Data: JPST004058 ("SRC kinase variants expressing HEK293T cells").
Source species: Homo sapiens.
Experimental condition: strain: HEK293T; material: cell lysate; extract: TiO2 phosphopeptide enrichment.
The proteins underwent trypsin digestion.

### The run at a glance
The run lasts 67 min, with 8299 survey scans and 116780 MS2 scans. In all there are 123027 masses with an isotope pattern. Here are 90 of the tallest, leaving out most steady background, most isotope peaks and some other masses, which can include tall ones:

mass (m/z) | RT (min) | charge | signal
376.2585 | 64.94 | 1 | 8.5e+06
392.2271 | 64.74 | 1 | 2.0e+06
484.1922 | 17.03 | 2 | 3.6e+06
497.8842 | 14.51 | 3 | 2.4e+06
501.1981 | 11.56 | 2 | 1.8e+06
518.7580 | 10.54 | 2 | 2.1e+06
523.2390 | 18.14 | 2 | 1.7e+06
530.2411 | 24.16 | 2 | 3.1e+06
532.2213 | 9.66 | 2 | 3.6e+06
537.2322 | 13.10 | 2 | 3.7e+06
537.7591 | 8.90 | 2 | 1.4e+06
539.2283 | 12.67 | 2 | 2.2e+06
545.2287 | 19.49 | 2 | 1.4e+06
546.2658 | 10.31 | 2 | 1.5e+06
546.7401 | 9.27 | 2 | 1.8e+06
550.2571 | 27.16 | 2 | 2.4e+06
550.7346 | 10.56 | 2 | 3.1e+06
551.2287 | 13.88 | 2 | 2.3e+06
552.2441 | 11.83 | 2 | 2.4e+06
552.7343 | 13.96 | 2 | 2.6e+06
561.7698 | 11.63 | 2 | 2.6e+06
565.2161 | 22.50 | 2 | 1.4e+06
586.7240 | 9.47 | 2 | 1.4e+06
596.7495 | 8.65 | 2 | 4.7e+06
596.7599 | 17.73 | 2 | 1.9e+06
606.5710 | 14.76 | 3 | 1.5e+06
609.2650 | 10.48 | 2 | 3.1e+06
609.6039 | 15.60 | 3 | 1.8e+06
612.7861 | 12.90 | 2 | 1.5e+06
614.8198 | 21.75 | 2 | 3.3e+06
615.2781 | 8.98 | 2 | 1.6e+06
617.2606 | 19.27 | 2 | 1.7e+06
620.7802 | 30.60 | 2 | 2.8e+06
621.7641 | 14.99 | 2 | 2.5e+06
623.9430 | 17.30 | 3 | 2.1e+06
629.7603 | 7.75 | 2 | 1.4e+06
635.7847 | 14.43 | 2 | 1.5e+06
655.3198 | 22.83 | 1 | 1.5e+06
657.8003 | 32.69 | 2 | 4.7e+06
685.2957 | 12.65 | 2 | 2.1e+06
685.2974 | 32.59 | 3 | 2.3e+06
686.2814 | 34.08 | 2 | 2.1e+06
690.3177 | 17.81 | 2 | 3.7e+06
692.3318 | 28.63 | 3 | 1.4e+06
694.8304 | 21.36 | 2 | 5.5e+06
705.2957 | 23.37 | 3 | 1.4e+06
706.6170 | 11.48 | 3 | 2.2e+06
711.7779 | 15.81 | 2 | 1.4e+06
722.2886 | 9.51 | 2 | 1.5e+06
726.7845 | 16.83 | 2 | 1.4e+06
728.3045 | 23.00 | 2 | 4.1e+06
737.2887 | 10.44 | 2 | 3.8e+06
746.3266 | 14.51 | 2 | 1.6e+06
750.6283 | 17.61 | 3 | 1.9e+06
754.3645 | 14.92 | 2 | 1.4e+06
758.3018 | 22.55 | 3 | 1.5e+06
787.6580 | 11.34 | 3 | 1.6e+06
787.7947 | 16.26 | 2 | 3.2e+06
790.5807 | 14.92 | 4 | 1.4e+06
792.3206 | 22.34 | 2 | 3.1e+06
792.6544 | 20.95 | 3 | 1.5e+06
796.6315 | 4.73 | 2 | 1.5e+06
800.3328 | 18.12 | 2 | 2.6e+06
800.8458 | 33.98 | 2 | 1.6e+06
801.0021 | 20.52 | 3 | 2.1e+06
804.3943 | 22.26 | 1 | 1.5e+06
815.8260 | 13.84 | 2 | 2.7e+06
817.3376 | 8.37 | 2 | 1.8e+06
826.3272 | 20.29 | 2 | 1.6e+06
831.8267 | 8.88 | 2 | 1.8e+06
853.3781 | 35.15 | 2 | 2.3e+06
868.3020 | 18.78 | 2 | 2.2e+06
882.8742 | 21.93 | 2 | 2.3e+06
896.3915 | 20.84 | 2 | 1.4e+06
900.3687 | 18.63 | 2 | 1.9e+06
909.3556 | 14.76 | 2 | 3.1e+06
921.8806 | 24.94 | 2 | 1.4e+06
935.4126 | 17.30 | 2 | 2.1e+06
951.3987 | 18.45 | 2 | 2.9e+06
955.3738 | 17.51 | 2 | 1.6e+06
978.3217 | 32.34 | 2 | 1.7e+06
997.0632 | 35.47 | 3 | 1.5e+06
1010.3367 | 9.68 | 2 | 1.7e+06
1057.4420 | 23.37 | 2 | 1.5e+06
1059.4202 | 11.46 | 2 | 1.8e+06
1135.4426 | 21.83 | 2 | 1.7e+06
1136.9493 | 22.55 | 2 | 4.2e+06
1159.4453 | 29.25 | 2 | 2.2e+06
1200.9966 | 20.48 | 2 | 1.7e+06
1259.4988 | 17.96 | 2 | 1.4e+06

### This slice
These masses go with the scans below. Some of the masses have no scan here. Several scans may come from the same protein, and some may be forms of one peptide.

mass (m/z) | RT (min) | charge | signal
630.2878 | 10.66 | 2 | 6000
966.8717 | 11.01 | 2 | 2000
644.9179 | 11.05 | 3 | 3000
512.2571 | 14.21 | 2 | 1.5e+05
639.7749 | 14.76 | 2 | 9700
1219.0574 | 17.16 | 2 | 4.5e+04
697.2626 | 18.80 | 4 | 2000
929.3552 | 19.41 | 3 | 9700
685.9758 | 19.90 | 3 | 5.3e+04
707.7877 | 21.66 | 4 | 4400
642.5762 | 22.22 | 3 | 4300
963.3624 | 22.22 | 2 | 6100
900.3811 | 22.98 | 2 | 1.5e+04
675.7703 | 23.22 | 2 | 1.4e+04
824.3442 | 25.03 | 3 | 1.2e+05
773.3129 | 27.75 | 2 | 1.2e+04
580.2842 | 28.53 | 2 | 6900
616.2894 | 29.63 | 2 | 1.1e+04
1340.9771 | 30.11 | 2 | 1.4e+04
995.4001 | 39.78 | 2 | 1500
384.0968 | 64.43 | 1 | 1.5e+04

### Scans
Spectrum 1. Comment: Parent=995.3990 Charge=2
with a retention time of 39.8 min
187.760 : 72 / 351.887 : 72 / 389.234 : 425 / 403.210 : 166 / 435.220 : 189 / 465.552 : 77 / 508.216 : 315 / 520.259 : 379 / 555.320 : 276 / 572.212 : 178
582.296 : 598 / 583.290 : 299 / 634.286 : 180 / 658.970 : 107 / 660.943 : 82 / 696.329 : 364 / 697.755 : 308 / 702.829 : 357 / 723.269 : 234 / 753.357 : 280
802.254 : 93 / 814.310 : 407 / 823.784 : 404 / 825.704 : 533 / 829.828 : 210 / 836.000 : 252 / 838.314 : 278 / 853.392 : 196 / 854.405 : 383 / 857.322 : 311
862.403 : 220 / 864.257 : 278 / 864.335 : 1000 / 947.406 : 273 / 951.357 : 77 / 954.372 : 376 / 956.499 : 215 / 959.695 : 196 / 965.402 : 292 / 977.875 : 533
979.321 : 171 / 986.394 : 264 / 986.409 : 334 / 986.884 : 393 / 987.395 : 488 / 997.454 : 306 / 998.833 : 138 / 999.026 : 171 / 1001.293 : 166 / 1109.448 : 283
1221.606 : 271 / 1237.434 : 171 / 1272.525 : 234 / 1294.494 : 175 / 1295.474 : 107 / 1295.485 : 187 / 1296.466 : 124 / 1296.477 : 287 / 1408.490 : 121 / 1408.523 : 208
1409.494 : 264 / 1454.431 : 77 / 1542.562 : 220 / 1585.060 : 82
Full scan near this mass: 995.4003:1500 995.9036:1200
Best candidate: YVTAFNGELEDY[+79.9663]MSDR
Estimated confidence: 0.90
Interpreted peaks:
mz,ion
508.216,y4
1237.434,y9
1408.523,y11
864.335,y14^2+
435.220,b4
582.296,b5
696.329,b6
753.357,b7
986.394,parent-H2O^2+
986.884,parent-NH3^2+

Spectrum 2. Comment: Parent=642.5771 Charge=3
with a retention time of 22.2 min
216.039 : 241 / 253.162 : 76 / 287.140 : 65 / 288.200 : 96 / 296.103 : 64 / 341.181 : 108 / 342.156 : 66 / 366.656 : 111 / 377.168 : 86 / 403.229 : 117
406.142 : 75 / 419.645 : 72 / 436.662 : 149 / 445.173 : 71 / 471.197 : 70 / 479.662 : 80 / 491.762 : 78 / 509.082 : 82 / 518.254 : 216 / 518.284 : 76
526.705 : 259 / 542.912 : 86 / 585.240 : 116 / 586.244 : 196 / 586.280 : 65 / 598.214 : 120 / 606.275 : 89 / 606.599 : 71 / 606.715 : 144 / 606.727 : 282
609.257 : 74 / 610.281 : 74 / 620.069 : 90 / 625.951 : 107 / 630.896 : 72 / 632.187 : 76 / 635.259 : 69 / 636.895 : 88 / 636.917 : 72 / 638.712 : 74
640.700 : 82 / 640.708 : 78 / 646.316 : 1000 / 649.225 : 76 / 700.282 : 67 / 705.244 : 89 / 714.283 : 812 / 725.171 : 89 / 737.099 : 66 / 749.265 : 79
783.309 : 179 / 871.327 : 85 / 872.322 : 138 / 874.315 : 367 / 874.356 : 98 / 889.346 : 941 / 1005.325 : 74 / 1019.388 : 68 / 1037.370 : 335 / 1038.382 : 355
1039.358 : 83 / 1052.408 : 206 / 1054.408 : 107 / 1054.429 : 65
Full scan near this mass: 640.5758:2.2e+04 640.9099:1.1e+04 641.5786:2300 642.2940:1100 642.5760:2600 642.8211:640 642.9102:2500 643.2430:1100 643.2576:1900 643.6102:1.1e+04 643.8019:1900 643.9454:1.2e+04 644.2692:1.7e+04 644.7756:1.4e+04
Best candidate: FHGDQEC[+57.0215]YY[+79.9663]QDDLR
Estimated confidence: 0.99
Interpreted peaks:
mz,ion
288.200,y2
403.229,y3
518.254,y4
646.316,y5
889.346,y6
445.173,y6^2+
1052.408,y7
526.705,y7^2+
606.727,y8^2+
342.156,b3
585.240,b5
714.283,b6
874.315,b7
1037.370,b8
640.708,b9^2+
871.327,y6-H2O
872.322,y6-NH3
436.662,y6-NH3^2+
598.214,y8-NH3^2+
632.187,b9-NH3^2+
636.895,parent-NH3^3+
1038.382,b8 isotope

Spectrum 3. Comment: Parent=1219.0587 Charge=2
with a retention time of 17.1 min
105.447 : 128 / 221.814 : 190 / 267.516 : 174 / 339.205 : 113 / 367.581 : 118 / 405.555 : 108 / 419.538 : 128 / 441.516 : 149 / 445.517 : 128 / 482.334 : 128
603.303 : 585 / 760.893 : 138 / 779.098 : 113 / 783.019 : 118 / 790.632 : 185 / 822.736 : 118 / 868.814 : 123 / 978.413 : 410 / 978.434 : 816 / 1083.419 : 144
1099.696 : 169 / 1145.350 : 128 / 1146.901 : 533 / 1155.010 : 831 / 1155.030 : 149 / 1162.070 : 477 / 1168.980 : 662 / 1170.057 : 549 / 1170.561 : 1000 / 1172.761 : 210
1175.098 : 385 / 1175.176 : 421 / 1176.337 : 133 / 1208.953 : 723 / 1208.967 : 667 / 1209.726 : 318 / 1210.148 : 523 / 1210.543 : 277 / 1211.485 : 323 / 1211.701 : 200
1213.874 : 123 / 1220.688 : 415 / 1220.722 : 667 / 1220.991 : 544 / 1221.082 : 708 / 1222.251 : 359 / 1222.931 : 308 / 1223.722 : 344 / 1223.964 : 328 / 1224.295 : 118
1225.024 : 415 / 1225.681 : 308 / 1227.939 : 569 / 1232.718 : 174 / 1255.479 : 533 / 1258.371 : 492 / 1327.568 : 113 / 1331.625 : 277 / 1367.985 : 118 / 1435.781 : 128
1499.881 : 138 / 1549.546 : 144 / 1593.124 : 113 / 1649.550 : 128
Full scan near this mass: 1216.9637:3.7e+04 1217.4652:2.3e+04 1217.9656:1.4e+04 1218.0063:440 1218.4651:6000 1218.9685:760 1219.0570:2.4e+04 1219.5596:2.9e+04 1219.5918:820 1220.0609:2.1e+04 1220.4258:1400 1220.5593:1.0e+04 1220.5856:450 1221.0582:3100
Best candidate: T[+79.9663]KPTQAAGPSSPQKPPT[+79.9663]PEETK
Estimated confidence: 0.50
Interpreted peaks:
mz,ion
603.303,y5
978.413,y8
1331.625,b13
1170.057,parent-H3PO4^2+
1210.543,parent-NH3^2+
1170.561,parent-H3PO4^2+ isotope

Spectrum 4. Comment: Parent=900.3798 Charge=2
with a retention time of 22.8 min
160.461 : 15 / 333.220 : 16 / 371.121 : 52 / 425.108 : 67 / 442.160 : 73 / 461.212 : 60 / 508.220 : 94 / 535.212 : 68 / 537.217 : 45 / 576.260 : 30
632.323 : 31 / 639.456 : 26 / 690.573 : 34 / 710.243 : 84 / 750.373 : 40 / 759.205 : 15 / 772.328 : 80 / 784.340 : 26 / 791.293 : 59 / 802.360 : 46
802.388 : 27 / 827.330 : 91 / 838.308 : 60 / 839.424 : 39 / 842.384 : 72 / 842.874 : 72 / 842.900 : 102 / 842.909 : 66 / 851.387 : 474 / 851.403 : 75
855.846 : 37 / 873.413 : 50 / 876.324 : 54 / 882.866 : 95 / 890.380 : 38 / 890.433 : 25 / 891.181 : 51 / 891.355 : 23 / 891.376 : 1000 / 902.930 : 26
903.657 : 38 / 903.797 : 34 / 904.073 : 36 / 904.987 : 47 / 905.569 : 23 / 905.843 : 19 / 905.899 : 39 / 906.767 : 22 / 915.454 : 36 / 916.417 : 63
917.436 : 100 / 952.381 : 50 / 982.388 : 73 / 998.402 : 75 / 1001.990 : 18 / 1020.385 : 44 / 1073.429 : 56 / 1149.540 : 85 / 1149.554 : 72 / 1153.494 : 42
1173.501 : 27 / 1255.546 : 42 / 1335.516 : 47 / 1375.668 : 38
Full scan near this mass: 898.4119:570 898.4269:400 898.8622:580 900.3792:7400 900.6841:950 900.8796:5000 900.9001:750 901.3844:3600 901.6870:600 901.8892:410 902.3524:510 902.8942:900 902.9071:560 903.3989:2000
Best candidate: unknown

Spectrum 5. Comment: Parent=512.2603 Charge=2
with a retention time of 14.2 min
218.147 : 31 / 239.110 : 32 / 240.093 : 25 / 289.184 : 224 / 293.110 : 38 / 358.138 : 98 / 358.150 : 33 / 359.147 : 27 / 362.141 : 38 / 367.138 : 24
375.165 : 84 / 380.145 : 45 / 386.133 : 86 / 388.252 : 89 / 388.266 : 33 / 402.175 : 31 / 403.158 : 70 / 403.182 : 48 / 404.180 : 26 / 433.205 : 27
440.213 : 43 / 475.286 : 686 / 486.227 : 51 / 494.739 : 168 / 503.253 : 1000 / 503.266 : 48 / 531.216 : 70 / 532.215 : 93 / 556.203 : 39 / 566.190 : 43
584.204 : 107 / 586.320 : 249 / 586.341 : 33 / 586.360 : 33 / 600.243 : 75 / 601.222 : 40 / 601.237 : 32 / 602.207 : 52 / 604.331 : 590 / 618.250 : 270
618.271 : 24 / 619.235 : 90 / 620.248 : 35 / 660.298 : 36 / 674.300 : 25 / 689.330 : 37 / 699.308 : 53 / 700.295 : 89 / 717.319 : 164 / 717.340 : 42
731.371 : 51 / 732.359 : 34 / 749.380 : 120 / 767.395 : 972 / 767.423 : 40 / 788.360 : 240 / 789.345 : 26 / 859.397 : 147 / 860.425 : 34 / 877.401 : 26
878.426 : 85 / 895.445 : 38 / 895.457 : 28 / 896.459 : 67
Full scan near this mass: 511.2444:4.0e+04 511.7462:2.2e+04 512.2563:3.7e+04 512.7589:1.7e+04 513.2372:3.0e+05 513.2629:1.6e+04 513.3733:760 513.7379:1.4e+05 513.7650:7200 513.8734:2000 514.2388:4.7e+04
Best candidate: QQYESVAAK
Estimated confidence: 0.99
Interpreted peaks:
mz,ion
218.147,y2
289.184,y3
388.252,y4
475.286,y5
604.331,y6
767.395,y7
895.457,y8
877.401,b8
586.320,y6-H2O
749.380,y7-H2O
878.426,y8-NH3
239.110,b2-H2O
402.175,b3-H2O
403.158,b3-NH3
531.216,b4-H2O
618.250,b5-H2O
619.235,b5-NH3
717.319,b6-H2O
788.360,b7-H2O
789.345,b7-NH3
859.397,b8-H2O
503.253,parent-H2O^2+
293.110,internal YE
380.145,internal YES

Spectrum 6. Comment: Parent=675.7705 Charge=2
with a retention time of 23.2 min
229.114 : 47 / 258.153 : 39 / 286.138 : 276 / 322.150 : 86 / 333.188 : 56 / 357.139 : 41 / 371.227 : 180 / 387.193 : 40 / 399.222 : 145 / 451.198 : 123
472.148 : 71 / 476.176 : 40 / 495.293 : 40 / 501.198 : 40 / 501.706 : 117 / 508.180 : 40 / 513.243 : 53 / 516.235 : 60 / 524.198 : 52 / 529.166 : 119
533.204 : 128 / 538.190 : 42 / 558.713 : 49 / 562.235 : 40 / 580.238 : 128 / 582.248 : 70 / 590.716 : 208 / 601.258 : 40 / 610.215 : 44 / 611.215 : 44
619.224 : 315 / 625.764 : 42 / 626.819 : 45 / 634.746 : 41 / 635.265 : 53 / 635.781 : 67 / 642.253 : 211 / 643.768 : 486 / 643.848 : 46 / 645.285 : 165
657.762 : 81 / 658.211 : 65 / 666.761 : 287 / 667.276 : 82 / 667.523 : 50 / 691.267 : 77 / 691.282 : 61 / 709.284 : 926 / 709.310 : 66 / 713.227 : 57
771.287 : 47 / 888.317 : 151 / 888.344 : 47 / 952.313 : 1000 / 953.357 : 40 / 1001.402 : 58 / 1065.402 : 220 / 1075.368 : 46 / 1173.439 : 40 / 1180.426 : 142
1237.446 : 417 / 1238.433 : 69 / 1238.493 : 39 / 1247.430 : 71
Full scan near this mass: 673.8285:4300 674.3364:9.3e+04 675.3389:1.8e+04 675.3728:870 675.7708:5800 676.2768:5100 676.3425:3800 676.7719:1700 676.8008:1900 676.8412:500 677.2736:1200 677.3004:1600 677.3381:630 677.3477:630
Best candidate: LGDLY[+79.9663]EEEM[+15.9949]R
Estimated confidence: 0.99
Interpreted peaks:
mz,ion
322.150,y2
451.198,y3
580.238,y4
709.284,y5
952.313,y6
1065.402,y7
533.204,y7^2+
1180.426,y8
590.716,y8^2+
1237.446,y9
619.224,y9^2+
286.138,b3
399.222,b4
642.253,b5
771.287,b6
562.235,y4-H2O
645.285,y5-CH4SO
691.267,y5-H2O
888.317,y6-CH4SO
1001.402,y7-CH4SO
524.198,y7-H2O^2+
558.713,y8-CH4SO^2+
610.215,y9-H2O^2+
371.227,a4
643.768,parent-CH4SO^2+
666.761,parent-H2O^2+
472.148,internal DLY[+79.9663]
529.166,internal GDLY[+79.9663]

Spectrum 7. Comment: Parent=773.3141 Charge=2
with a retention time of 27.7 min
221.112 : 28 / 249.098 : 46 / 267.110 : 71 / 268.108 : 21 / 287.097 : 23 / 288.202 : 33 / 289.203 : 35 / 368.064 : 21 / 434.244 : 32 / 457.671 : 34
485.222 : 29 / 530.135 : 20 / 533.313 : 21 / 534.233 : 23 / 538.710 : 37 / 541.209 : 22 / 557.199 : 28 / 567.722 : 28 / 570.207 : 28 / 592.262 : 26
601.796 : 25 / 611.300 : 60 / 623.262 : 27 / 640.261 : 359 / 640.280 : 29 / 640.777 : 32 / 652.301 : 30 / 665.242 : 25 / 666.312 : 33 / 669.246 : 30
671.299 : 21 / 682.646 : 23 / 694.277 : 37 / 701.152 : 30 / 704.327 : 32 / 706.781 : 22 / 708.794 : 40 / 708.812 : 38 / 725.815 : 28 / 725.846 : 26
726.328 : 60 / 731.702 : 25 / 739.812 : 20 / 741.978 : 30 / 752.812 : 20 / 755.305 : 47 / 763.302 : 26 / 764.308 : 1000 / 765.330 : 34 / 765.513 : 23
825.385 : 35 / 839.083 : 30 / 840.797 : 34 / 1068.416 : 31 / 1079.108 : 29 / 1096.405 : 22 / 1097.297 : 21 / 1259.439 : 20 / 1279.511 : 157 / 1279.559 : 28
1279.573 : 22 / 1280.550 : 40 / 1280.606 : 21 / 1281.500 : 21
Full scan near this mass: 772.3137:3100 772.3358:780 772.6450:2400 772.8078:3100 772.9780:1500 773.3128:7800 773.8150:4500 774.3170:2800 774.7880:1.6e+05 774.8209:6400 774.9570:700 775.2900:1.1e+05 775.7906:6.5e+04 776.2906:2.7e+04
Best candidate: EHPNY[+79.9663]VDC[+57.0215]YLR
Estimated confidence: 0.99
Interpreted peaks:
mz,ion
288.202,y2
611.300,y4
726.328,y5
825.385,y6
1068.416,y7
1279.511,y9
640.261,y9^2+
708.794,y10^2+
267.110,b2
434.244,y3-NH3
249.098,b2-H2O
764.308,parent-H2O^2+

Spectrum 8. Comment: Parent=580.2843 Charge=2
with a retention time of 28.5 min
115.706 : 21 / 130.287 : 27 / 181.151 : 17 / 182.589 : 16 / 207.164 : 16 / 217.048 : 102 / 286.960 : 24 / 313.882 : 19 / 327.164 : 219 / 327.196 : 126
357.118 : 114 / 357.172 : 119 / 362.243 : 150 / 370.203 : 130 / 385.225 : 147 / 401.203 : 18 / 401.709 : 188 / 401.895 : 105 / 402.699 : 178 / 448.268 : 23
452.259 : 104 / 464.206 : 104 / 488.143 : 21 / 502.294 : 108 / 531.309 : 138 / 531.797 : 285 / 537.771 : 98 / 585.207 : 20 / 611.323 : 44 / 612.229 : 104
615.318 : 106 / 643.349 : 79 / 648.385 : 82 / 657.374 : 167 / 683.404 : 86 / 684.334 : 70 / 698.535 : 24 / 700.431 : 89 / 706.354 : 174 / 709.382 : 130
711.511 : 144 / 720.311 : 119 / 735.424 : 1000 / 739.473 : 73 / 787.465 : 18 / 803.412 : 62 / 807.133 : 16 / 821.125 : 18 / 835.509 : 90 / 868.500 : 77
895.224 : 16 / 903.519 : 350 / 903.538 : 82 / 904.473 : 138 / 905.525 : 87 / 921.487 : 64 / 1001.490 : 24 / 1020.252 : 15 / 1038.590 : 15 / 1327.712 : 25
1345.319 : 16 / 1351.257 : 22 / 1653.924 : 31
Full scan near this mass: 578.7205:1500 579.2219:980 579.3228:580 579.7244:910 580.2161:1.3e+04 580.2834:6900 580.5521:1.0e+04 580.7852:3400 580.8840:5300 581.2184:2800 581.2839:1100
Best candidate: SAS[+79.9663]VSSISLTK
Estimated confidence: 0.90
Interpreted peaks:
mz,ion
448.268,y4
648.385,y6
735.424,y7
1001.490,y9
903.519,y9-H3PO4
452.259,y9-H3PO4^2+
327.164,b4-H3PO4

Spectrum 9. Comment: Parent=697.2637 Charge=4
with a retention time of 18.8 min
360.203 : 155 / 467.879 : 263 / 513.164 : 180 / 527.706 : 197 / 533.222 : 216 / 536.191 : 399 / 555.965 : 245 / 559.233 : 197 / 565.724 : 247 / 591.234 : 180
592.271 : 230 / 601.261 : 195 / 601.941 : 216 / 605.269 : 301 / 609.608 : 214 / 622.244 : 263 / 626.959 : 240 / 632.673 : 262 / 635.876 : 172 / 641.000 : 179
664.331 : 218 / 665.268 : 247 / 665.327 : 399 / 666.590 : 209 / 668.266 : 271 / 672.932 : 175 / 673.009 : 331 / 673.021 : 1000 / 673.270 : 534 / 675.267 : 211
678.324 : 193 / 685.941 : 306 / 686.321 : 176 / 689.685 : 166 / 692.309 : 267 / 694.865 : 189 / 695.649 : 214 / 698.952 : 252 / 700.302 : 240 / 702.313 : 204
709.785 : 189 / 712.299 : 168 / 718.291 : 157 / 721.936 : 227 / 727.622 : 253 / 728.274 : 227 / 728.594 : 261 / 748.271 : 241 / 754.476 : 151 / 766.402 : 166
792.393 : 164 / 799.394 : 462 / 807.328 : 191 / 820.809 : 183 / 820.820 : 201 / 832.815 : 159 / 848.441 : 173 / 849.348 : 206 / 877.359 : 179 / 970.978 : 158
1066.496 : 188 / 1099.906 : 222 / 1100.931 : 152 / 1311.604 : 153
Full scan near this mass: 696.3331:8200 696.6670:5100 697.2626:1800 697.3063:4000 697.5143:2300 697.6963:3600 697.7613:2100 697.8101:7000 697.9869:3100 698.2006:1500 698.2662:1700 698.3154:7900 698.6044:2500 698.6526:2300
Best candidate: SSDVHSSGSSDAHMDAS[+79.9663]GPSDSDMPSR
Estimated confidence: 0.20
Runners-up: S[+79.9663]SDVHSSGSSDAHMDASGPSDSDMPSR [0.15]; SSDVHSSGSS[+79.9663]DAHMDASGPSDSDMPSR [0.10]; SSDVHSSGS[+79.9663]SDAHMDASGPSDSDMPSR [0.10]
Same sequence; the site is what is uncertain.
Interpreted peaks under the best match:
mz,ion
605.269,y5
692.309,y6
807.328,y7
700.302,b7
559.233,b12^2+
675.267,y6-NH3
877.359,y8-NH3
820.820,b17-H3PO4^2+
849.348,b18-H3PO4^2+
1099.906,b23-H3PO4^2+

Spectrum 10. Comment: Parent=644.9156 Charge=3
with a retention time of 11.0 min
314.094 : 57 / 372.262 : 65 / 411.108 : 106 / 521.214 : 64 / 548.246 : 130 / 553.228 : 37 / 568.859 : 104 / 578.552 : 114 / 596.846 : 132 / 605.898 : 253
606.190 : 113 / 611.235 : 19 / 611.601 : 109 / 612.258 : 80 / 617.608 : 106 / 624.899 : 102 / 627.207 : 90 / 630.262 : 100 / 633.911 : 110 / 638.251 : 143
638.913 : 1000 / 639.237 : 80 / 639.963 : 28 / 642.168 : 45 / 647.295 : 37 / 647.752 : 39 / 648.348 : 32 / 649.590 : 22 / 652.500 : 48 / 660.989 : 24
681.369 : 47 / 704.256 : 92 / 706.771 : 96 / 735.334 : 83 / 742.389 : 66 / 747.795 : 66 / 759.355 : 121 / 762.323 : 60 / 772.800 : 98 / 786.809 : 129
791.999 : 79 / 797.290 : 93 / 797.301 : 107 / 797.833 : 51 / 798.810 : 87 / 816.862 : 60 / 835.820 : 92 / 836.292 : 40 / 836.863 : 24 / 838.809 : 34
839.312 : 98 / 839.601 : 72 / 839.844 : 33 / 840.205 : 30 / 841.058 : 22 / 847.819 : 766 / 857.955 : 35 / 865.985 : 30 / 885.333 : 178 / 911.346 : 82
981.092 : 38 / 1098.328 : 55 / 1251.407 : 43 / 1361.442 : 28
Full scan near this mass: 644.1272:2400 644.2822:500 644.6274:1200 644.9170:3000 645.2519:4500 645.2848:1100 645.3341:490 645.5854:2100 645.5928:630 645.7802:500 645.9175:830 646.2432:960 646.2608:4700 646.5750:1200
Best candidate: THTGERPY[+79.9663]EC[+57.0215]TEC[+57.0215]GR
Estimated confidence: 0.90
Interpreted peaks:
mz,ion
521.214,y4
911.346,y7
1251.407,y9
704.256,y10^2+
797.290,y12^2+
847.819,y13^2+
611.235,y14^3+
706.771,b11^2+
838.809,y13-H2O^2+
839.312,y13-NH3^2+
612.258,parent-H3PO4^3+
638.913,parent-H2O^3+
639.237,parent-NH3^3+

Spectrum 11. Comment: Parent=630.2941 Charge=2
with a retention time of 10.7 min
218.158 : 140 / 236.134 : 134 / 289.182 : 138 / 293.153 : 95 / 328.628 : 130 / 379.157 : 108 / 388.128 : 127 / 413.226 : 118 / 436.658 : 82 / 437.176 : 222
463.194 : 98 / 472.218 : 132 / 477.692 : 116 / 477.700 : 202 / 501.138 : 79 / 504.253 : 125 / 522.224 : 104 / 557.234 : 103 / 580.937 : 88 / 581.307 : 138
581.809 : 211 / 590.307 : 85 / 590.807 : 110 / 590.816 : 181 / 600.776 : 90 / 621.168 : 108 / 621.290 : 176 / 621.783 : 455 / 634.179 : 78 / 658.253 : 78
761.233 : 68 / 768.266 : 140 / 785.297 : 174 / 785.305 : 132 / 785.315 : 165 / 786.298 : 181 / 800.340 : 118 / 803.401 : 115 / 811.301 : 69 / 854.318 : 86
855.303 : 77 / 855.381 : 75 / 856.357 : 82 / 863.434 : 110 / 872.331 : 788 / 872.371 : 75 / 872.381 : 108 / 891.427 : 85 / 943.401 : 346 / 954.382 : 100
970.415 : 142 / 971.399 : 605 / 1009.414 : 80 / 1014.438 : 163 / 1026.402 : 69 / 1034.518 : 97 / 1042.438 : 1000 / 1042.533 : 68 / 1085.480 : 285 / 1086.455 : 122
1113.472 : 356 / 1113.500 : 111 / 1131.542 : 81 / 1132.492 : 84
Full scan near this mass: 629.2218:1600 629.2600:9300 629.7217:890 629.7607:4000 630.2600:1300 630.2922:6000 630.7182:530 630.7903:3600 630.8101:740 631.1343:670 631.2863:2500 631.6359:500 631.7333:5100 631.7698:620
Best candidate: RQQY[+79.9663]ESVAAK
Estimated confidence: 0.99
Interpreted peaks:
mz,ion
413.226,b3
785.297,b5
872.331,b6
971.399,b7
1042.438,b8
1113.472,b9
557.234,b9^2+
1086.455,y9-NH3
768.266,b5-NH3
854.318,b6-H2O
855.303,b6-NH3
954.382,b7-NH3
477.692,b7-NH3^2+
943.401,a7
1014.438,a8
1085.480,a9
581.307,parent-H3PO4^2+
621.290,parent-H2O^2+
621.783,parent-NH3^2+
501.138,internal QY[+79.9663]E

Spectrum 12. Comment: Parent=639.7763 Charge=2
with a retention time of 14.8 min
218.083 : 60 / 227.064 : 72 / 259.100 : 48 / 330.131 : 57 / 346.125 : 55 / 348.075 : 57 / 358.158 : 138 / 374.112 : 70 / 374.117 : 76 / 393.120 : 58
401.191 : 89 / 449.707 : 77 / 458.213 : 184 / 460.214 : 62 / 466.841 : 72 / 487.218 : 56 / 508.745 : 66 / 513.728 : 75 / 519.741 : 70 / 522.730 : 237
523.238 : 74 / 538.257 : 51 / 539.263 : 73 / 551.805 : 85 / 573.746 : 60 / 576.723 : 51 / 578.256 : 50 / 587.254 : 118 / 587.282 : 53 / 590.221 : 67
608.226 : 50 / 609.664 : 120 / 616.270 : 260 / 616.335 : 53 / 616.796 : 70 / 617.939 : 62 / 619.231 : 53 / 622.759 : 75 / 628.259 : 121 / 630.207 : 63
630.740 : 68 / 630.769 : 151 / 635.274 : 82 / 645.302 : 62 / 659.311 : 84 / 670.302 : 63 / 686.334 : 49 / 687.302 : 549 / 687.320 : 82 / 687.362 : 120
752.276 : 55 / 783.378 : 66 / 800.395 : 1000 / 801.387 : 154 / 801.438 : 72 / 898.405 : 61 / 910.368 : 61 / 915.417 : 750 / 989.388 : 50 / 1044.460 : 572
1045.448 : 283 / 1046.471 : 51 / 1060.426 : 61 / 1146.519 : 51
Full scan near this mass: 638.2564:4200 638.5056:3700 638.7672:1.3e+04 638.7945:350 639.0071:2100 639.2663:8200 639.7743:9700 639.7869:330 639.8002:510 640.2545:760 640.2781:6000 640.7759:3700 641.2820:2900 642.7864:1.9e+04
Best candidate: ARGDSEALDEES
Estimated confidence: 0.99
Interpreted peaks:
mz,ion
616.270,b6
687.302,b7
800.395,b8
915.417,b9
458.213,b9^2+
1044.460,b10
522.730,b10^2+
587.254,b11^2+
346.125,y3-H2O
513.728,b10-H2O^2+
578.256,b11-H2O^2+
659.311,a7
630.769,parent-H2O^2+
358.158,internal LDE
374.117,internal DEE

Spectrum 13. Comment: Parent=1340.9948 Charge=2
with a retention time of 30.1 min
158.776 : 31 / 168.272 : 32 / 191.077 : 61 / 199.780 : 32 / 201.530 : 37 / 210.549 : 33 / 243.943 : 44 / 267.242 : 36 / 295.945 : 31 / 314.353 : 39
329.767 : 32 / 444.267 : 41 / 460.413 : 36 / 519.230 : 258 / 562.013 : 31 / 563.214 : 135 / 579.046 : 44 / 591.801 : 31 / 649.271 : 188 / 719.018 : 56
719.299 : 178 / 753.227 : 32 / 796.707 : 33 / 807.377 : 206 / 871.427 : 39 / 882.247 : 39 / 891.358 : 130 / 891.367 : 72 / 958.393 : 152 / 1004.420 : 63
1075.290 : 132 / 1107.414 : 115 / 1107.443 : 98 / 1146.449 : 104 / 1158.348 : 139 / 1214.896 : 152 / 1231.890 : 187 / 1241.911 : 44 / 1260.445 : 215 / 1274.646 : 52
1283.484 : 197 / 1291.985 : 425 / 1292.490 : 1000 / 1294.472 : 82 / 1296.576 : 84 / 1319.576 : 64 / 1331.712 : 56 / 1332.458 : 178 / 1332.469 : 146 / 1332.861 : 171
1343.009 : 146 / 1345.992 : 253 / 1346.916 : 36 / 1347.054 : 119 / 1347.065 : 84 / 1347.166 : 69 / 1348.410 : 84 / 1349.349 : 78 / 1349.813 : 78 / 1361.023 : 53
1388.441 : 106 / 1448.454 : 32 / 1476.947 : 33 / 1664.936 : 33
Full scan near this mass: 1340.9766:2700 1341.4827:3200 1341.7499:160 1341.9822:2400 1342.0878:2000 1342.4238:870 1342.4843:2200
Best candidate: DHFY[+79.9663]SDDDAIEADSEGDAEPC[+57.0215]DK
Estimated confidence: 0.65
Runners-up: DHFYS[+79.9663]DDDAIEADSEGDAEPC[+57.0215]DK [0.25]
Same sequence; the site is what is uncertain.
Interpreted peaks under the best match:
mz,ion
519.230,y4
719.299,y6
891.358,y8
1107.414,y10
1283.484,y22^2+
1075.290,b8
1388.441,b11
1291.985,parent-H3PO4^2+
1332.469,parent-NH3^2+
1292.490,parent-H3PO4^2+ isotope

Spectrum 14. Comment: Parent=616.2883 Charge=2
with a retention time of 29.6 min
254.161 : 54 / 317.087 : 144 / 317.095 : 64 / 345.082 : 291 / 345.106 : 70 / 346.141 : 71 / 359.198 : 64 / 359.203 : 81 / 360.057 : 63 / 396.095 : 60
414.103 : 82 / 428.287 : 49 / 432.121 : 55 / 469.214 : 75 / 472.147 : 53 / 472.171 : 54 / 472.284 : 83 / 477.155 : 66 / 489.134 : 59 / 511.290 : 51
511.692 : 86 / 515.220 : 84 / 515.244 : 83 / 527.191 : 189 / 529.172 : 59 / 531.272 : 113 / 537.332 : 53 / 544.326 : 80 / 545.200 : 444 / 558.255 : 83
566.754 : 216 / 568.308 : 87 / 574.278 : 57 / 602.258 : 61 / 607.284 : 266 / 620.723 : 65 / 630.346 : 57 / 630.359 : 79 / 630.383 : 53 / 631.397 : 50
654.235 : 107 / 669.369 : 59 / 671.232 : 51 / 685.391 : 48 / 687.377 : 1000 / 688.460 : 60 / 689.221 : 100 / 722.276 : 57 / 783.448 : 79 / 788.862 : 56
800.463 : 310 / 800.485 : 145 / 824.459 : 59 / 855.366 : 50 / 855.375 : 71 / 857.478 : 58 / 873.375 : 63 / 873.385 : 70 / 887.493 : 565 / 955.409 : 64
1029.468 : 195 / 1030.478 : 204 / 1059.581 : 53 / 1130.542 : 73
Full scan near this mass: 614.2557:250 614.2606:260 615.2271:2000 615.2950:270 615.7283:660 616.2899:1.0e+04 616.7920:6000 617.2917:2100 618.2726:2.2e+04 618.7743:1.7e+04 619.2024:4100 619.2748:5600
Best candidate: TY[+79.9663]SLGSALRPS
Estimated confidence: 0.99
Interpreted peaks:
mz,ion
359.203,y3
472.284,y4
630.359,y6
687.377,y7
800.463,y8
887.493,y9
1130.542,y10
345.082,b2
432.121,b3
545.200,b4
873.375,b8
1029.468,b9
515.244,b9^2+
669.369,y7-H2O
783.448,y8-NH3
414.103,b3-H2O
527.191,b4-H2O
671.232,b6-H2O
855.366,b8-H2O
317.087,a2
607.284,parent-H2O^2+
254.161,internal RP
1030.478,b9 isotope

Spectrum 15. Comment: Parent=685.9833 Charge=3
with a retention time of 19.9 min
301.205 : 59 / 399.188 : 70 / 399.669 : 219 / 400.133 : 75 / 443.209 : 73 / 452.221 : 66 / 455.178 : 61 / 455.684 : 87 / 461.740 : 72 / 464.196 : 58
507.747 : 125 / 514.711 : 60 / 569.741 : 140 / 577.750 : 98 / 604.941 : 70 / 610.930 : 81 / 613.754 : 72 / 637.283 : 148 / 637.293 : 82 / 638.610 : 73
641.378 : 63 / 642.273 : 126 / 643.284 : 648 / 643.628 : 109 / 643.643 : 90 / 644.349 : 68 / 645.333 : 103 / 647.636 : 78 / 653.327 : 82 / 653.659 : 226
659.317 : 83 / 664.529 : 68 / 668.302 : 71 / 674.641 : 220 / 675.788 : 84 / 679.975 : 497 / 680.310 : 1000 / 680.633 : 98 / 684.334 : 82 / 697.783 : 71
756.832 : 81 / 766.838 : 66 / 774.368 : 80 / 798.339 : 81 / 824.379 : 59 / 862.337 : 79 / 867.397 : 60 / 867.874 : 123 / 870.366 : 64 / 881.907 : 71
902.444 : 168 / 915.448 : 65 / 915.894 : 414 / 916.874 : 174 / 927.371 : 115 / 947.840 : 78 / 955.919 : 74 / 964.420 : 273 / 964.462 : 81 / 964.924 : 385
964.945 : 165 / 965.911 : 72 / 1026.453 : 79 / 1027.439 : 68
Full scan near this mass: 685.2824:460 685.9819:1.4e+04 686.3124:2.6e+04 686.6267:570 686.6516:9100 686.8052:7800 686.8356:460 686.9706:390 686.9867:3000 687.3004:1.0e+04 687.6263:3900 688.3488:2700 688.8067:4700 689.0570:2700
Best candidate: KPGQSFQEQVEHY[+79.9663]RDK
Estimated confidence: 0.99
Interpreted peaks:
mz,ion
798.339,y5
399.669,y5^2+
927.371,y6
464.196,y6^2+
1026.453,y7
577.750,y8^2+
642.273,y9^2+
915.894,y14^2+
610.930,y14^3+
964.420,y15^2+
643.284,y15^3+
645.333,b6
902.444,b8
455.178,y6-H2O^2+
455.684,y6-NH3^2+
697.783,y10-NH3^2+
955.919,y15-NH3^2+
443.209,b8-NH3^2+
653.327,parent-H3PO4^3+
679.975,parent-H2O^3+
680.310,parent-NH3^3+
964.924,y15^2+ isotope

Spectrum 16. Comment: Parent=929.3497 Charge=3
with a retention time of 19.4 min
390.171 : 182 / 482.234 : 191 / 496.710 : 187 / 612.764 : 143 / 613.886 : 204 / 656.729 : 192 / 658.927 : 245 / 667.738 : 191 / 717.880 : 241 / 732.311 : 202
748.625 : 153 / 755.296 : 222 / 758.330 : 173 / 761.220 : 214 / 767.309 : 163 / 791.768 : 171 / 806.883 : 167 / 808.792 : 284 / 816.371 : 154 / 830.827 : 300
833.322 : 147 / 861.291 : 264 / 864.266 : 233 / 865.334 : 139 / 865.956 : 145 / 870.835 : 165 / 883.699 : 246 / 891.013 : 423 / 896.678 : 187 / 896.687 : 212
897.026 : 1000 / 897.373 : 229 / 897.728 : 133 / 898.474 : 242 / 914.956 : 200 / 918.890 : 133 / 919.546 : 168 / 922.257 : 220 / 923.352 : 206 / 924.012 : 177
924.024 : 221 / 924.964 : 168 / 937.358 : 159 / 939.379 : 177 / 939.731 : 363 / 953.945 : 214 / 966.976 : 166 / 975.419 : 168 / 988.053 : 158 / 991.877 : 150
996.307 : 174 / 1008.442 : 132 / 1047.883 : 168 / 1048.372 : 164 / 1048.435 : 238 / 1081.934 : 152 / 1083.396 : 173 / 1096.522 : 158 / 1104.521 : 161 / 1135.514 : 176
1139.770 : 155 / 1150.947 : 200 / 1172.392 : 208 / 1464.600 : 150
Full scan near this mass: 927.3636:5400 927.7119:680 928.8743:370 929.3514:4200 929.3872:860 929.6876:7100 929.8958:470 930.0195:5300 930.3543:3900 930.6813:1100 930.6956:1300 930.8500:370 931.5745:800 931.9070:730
Best candidate: S[+79.9663]SDVHSSGSSDAHMDASGPSDSDMPSR
Estimated confidence: 0.20
Runners-up: SSDVHS[+79.9663]SGSSDAHMDASGPSDSDMPSR [0.15]; SSDVHSS[+79.9663]GSSDAHMDASGPSDSDMPSR [0.05]; SSDVHSSGSSDAHMDAS[+79.9663]GPSDSDMPSR [0.05]
Same sequence; the site is what is uncertain.
Interpreted peaks under the best match:
mz,ion
1048.435,y10
830.827,y16^2+
667.738,b13^2+
1047.883,b21^2+
1081.934,y22-H2O^2+
1150.947,y23-NH3^2+
896.687,parent-H3PO4^3+
923.352,parent-H2O^3+

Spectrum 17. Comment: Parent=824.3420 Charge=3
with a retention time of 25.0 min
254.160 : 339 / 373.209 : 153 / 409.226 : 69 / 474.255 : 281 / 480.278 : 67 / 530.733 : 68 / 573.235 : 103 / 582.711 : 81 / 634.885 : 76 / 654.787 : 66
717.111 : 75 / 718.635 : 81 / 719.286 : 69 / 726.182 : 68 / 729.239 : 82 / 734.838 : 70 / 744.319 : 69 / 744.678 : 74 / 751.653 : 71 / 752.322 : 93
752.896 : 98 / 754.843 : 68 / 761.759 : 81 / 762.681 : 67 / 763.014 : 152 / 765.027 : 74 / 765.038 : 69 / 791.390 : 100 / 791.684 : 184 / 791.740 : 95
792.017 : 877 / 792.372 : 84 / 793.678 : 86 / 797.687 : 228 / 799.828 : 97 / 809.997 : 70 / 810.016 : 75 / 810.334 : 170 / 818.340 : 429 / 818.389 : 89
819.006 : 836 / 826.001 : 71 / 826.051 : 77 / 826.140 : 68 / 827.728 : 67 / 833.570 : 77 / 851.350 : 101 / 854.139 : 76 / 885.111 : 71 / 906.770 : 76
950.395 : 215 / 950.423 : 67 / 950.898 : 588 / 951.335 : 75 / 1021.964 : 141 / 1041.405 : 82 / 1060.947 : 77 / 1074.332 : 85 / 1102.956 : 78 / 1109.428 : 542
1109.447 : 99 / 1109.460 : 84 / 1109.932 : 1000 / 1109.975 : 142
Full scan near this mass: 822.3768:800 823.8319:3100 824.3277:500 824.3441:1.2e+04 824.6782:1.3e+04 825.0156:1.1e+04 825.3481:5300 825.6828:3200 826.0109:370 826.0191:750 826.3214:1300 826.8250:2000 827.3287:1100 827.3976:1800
Best candidate: unknown

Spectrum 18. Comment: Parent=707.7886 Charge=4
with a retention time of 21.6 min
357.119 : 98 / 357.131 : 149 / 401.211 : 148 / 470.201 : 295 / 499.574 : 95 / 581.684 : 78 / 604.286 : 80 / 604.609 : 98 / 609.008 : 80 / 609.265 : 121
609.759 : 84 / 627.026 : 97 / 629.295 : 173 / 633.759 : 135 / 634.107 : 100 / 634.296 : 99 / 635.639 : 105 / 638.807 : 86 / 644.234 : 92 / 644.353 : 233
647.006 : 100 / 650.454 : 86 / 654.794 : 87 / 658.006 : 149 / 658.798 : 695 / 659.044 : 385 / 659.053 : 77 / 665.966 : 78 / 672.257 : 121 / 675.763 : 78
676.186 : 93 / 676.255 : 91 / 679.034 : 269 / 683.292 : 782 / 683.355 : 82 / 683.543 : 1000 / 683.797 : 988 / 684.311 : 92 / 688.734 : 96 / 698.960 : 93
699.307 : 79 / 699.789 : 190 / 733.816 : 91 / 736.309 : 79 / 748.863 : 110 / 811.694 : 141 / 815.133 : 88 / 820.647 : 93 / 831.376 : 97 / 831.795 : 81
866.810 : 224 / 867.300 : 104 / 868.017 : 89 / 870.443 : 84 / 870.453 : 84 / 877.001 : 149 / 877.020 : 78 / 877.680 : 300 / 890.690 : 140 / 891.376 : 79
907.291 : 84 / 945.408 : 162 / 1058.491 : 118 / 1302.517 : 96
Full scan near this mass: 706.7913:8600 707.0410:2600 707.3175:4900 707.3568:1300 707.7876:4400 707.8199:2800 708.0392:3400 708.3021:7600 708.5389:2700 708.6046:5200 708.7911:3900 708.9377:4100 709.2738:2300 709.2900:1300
Best candidate: no peptide assigned

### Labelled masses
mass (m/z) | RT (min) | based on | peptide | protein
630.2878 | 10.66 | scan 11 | RQQY[+79.9663]ESVAAK | VIM
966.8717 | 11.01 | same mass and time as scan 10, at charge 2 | THTGERPY[+79.9663]EC[+57.0215]TEC[+57.0215]GR | ZNF691
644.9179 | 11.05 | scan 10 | THTGERPY[+79.9663]EC[+57.0215]TEC[+57.0215]GR | ZNF691
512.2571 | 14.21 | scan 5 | QQYESVAAK | VIM
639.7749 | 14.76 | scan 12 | ARGDSEALDEES | HDGFL2
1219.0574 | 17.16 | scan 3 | T[+79.9663]KPTQAAGPSSPQKPPT[+79.9663]PEETK (uncertain) | XRCC1, if the peptide is right
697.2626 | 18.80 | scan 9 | SSDVHSSGSSDAHMDAS[+79.9663]GPSDSDMPSR (only a guess) | U2SURP, if the peptide is right
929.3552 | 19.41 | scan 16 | S[+79.9663]SDVHSSGSSDAHMDASGPSDSDMPSR (only a guess) | U2SURP, if the peptide is right
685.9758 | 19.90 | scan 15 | KPGQSFQEQVEHY[+79.9663]RDK | U2SURP
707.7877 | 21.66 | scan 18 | not assigned | -
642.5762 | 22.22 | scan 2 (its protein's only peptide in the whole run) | FHGDQEC[+57.0215]YY[+79.9663]QDDLR | TAF5 (rests on one peptide)
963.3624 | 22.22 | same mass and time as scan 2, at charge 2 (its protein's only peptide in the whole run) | FHGDQEC[+57.0215]YY[+79.9663]QDDLR | TAF5 (rests on one peptide)
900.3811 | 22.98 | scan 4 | not assigned | -
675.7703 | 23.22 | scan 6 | LGDLY[+79.9663]EEEM[+15.9949]R | VIM
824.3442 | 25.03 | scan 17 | not assigned | -
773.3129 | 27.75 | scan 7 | EHPNY[+79.9663]VDC[+57.0215]YLR | CTR9
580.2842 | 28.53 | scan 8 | SAS[+79.9663]VSSISLTK | SOS1
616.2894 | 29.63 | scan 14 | TY[+79.9663]SLGSALRPS | VIM
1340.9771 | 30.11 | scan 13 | DHFY[+79.9663]SDDDAIEADSEGDAEPC[+57.0215]DK (site uncertain) | RRP15
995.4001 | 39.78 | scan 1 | YVTAFNGELEDY[+79.9663]MSDR | XRCC1
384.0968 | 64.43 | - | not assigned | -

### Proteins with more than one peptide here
- Scans 5, 6, 11 and 14: 4 peptides of Vimentin (VIM, P08670). These scans cover residues 37-47, 146-155 and 273-282 of its 466 residues.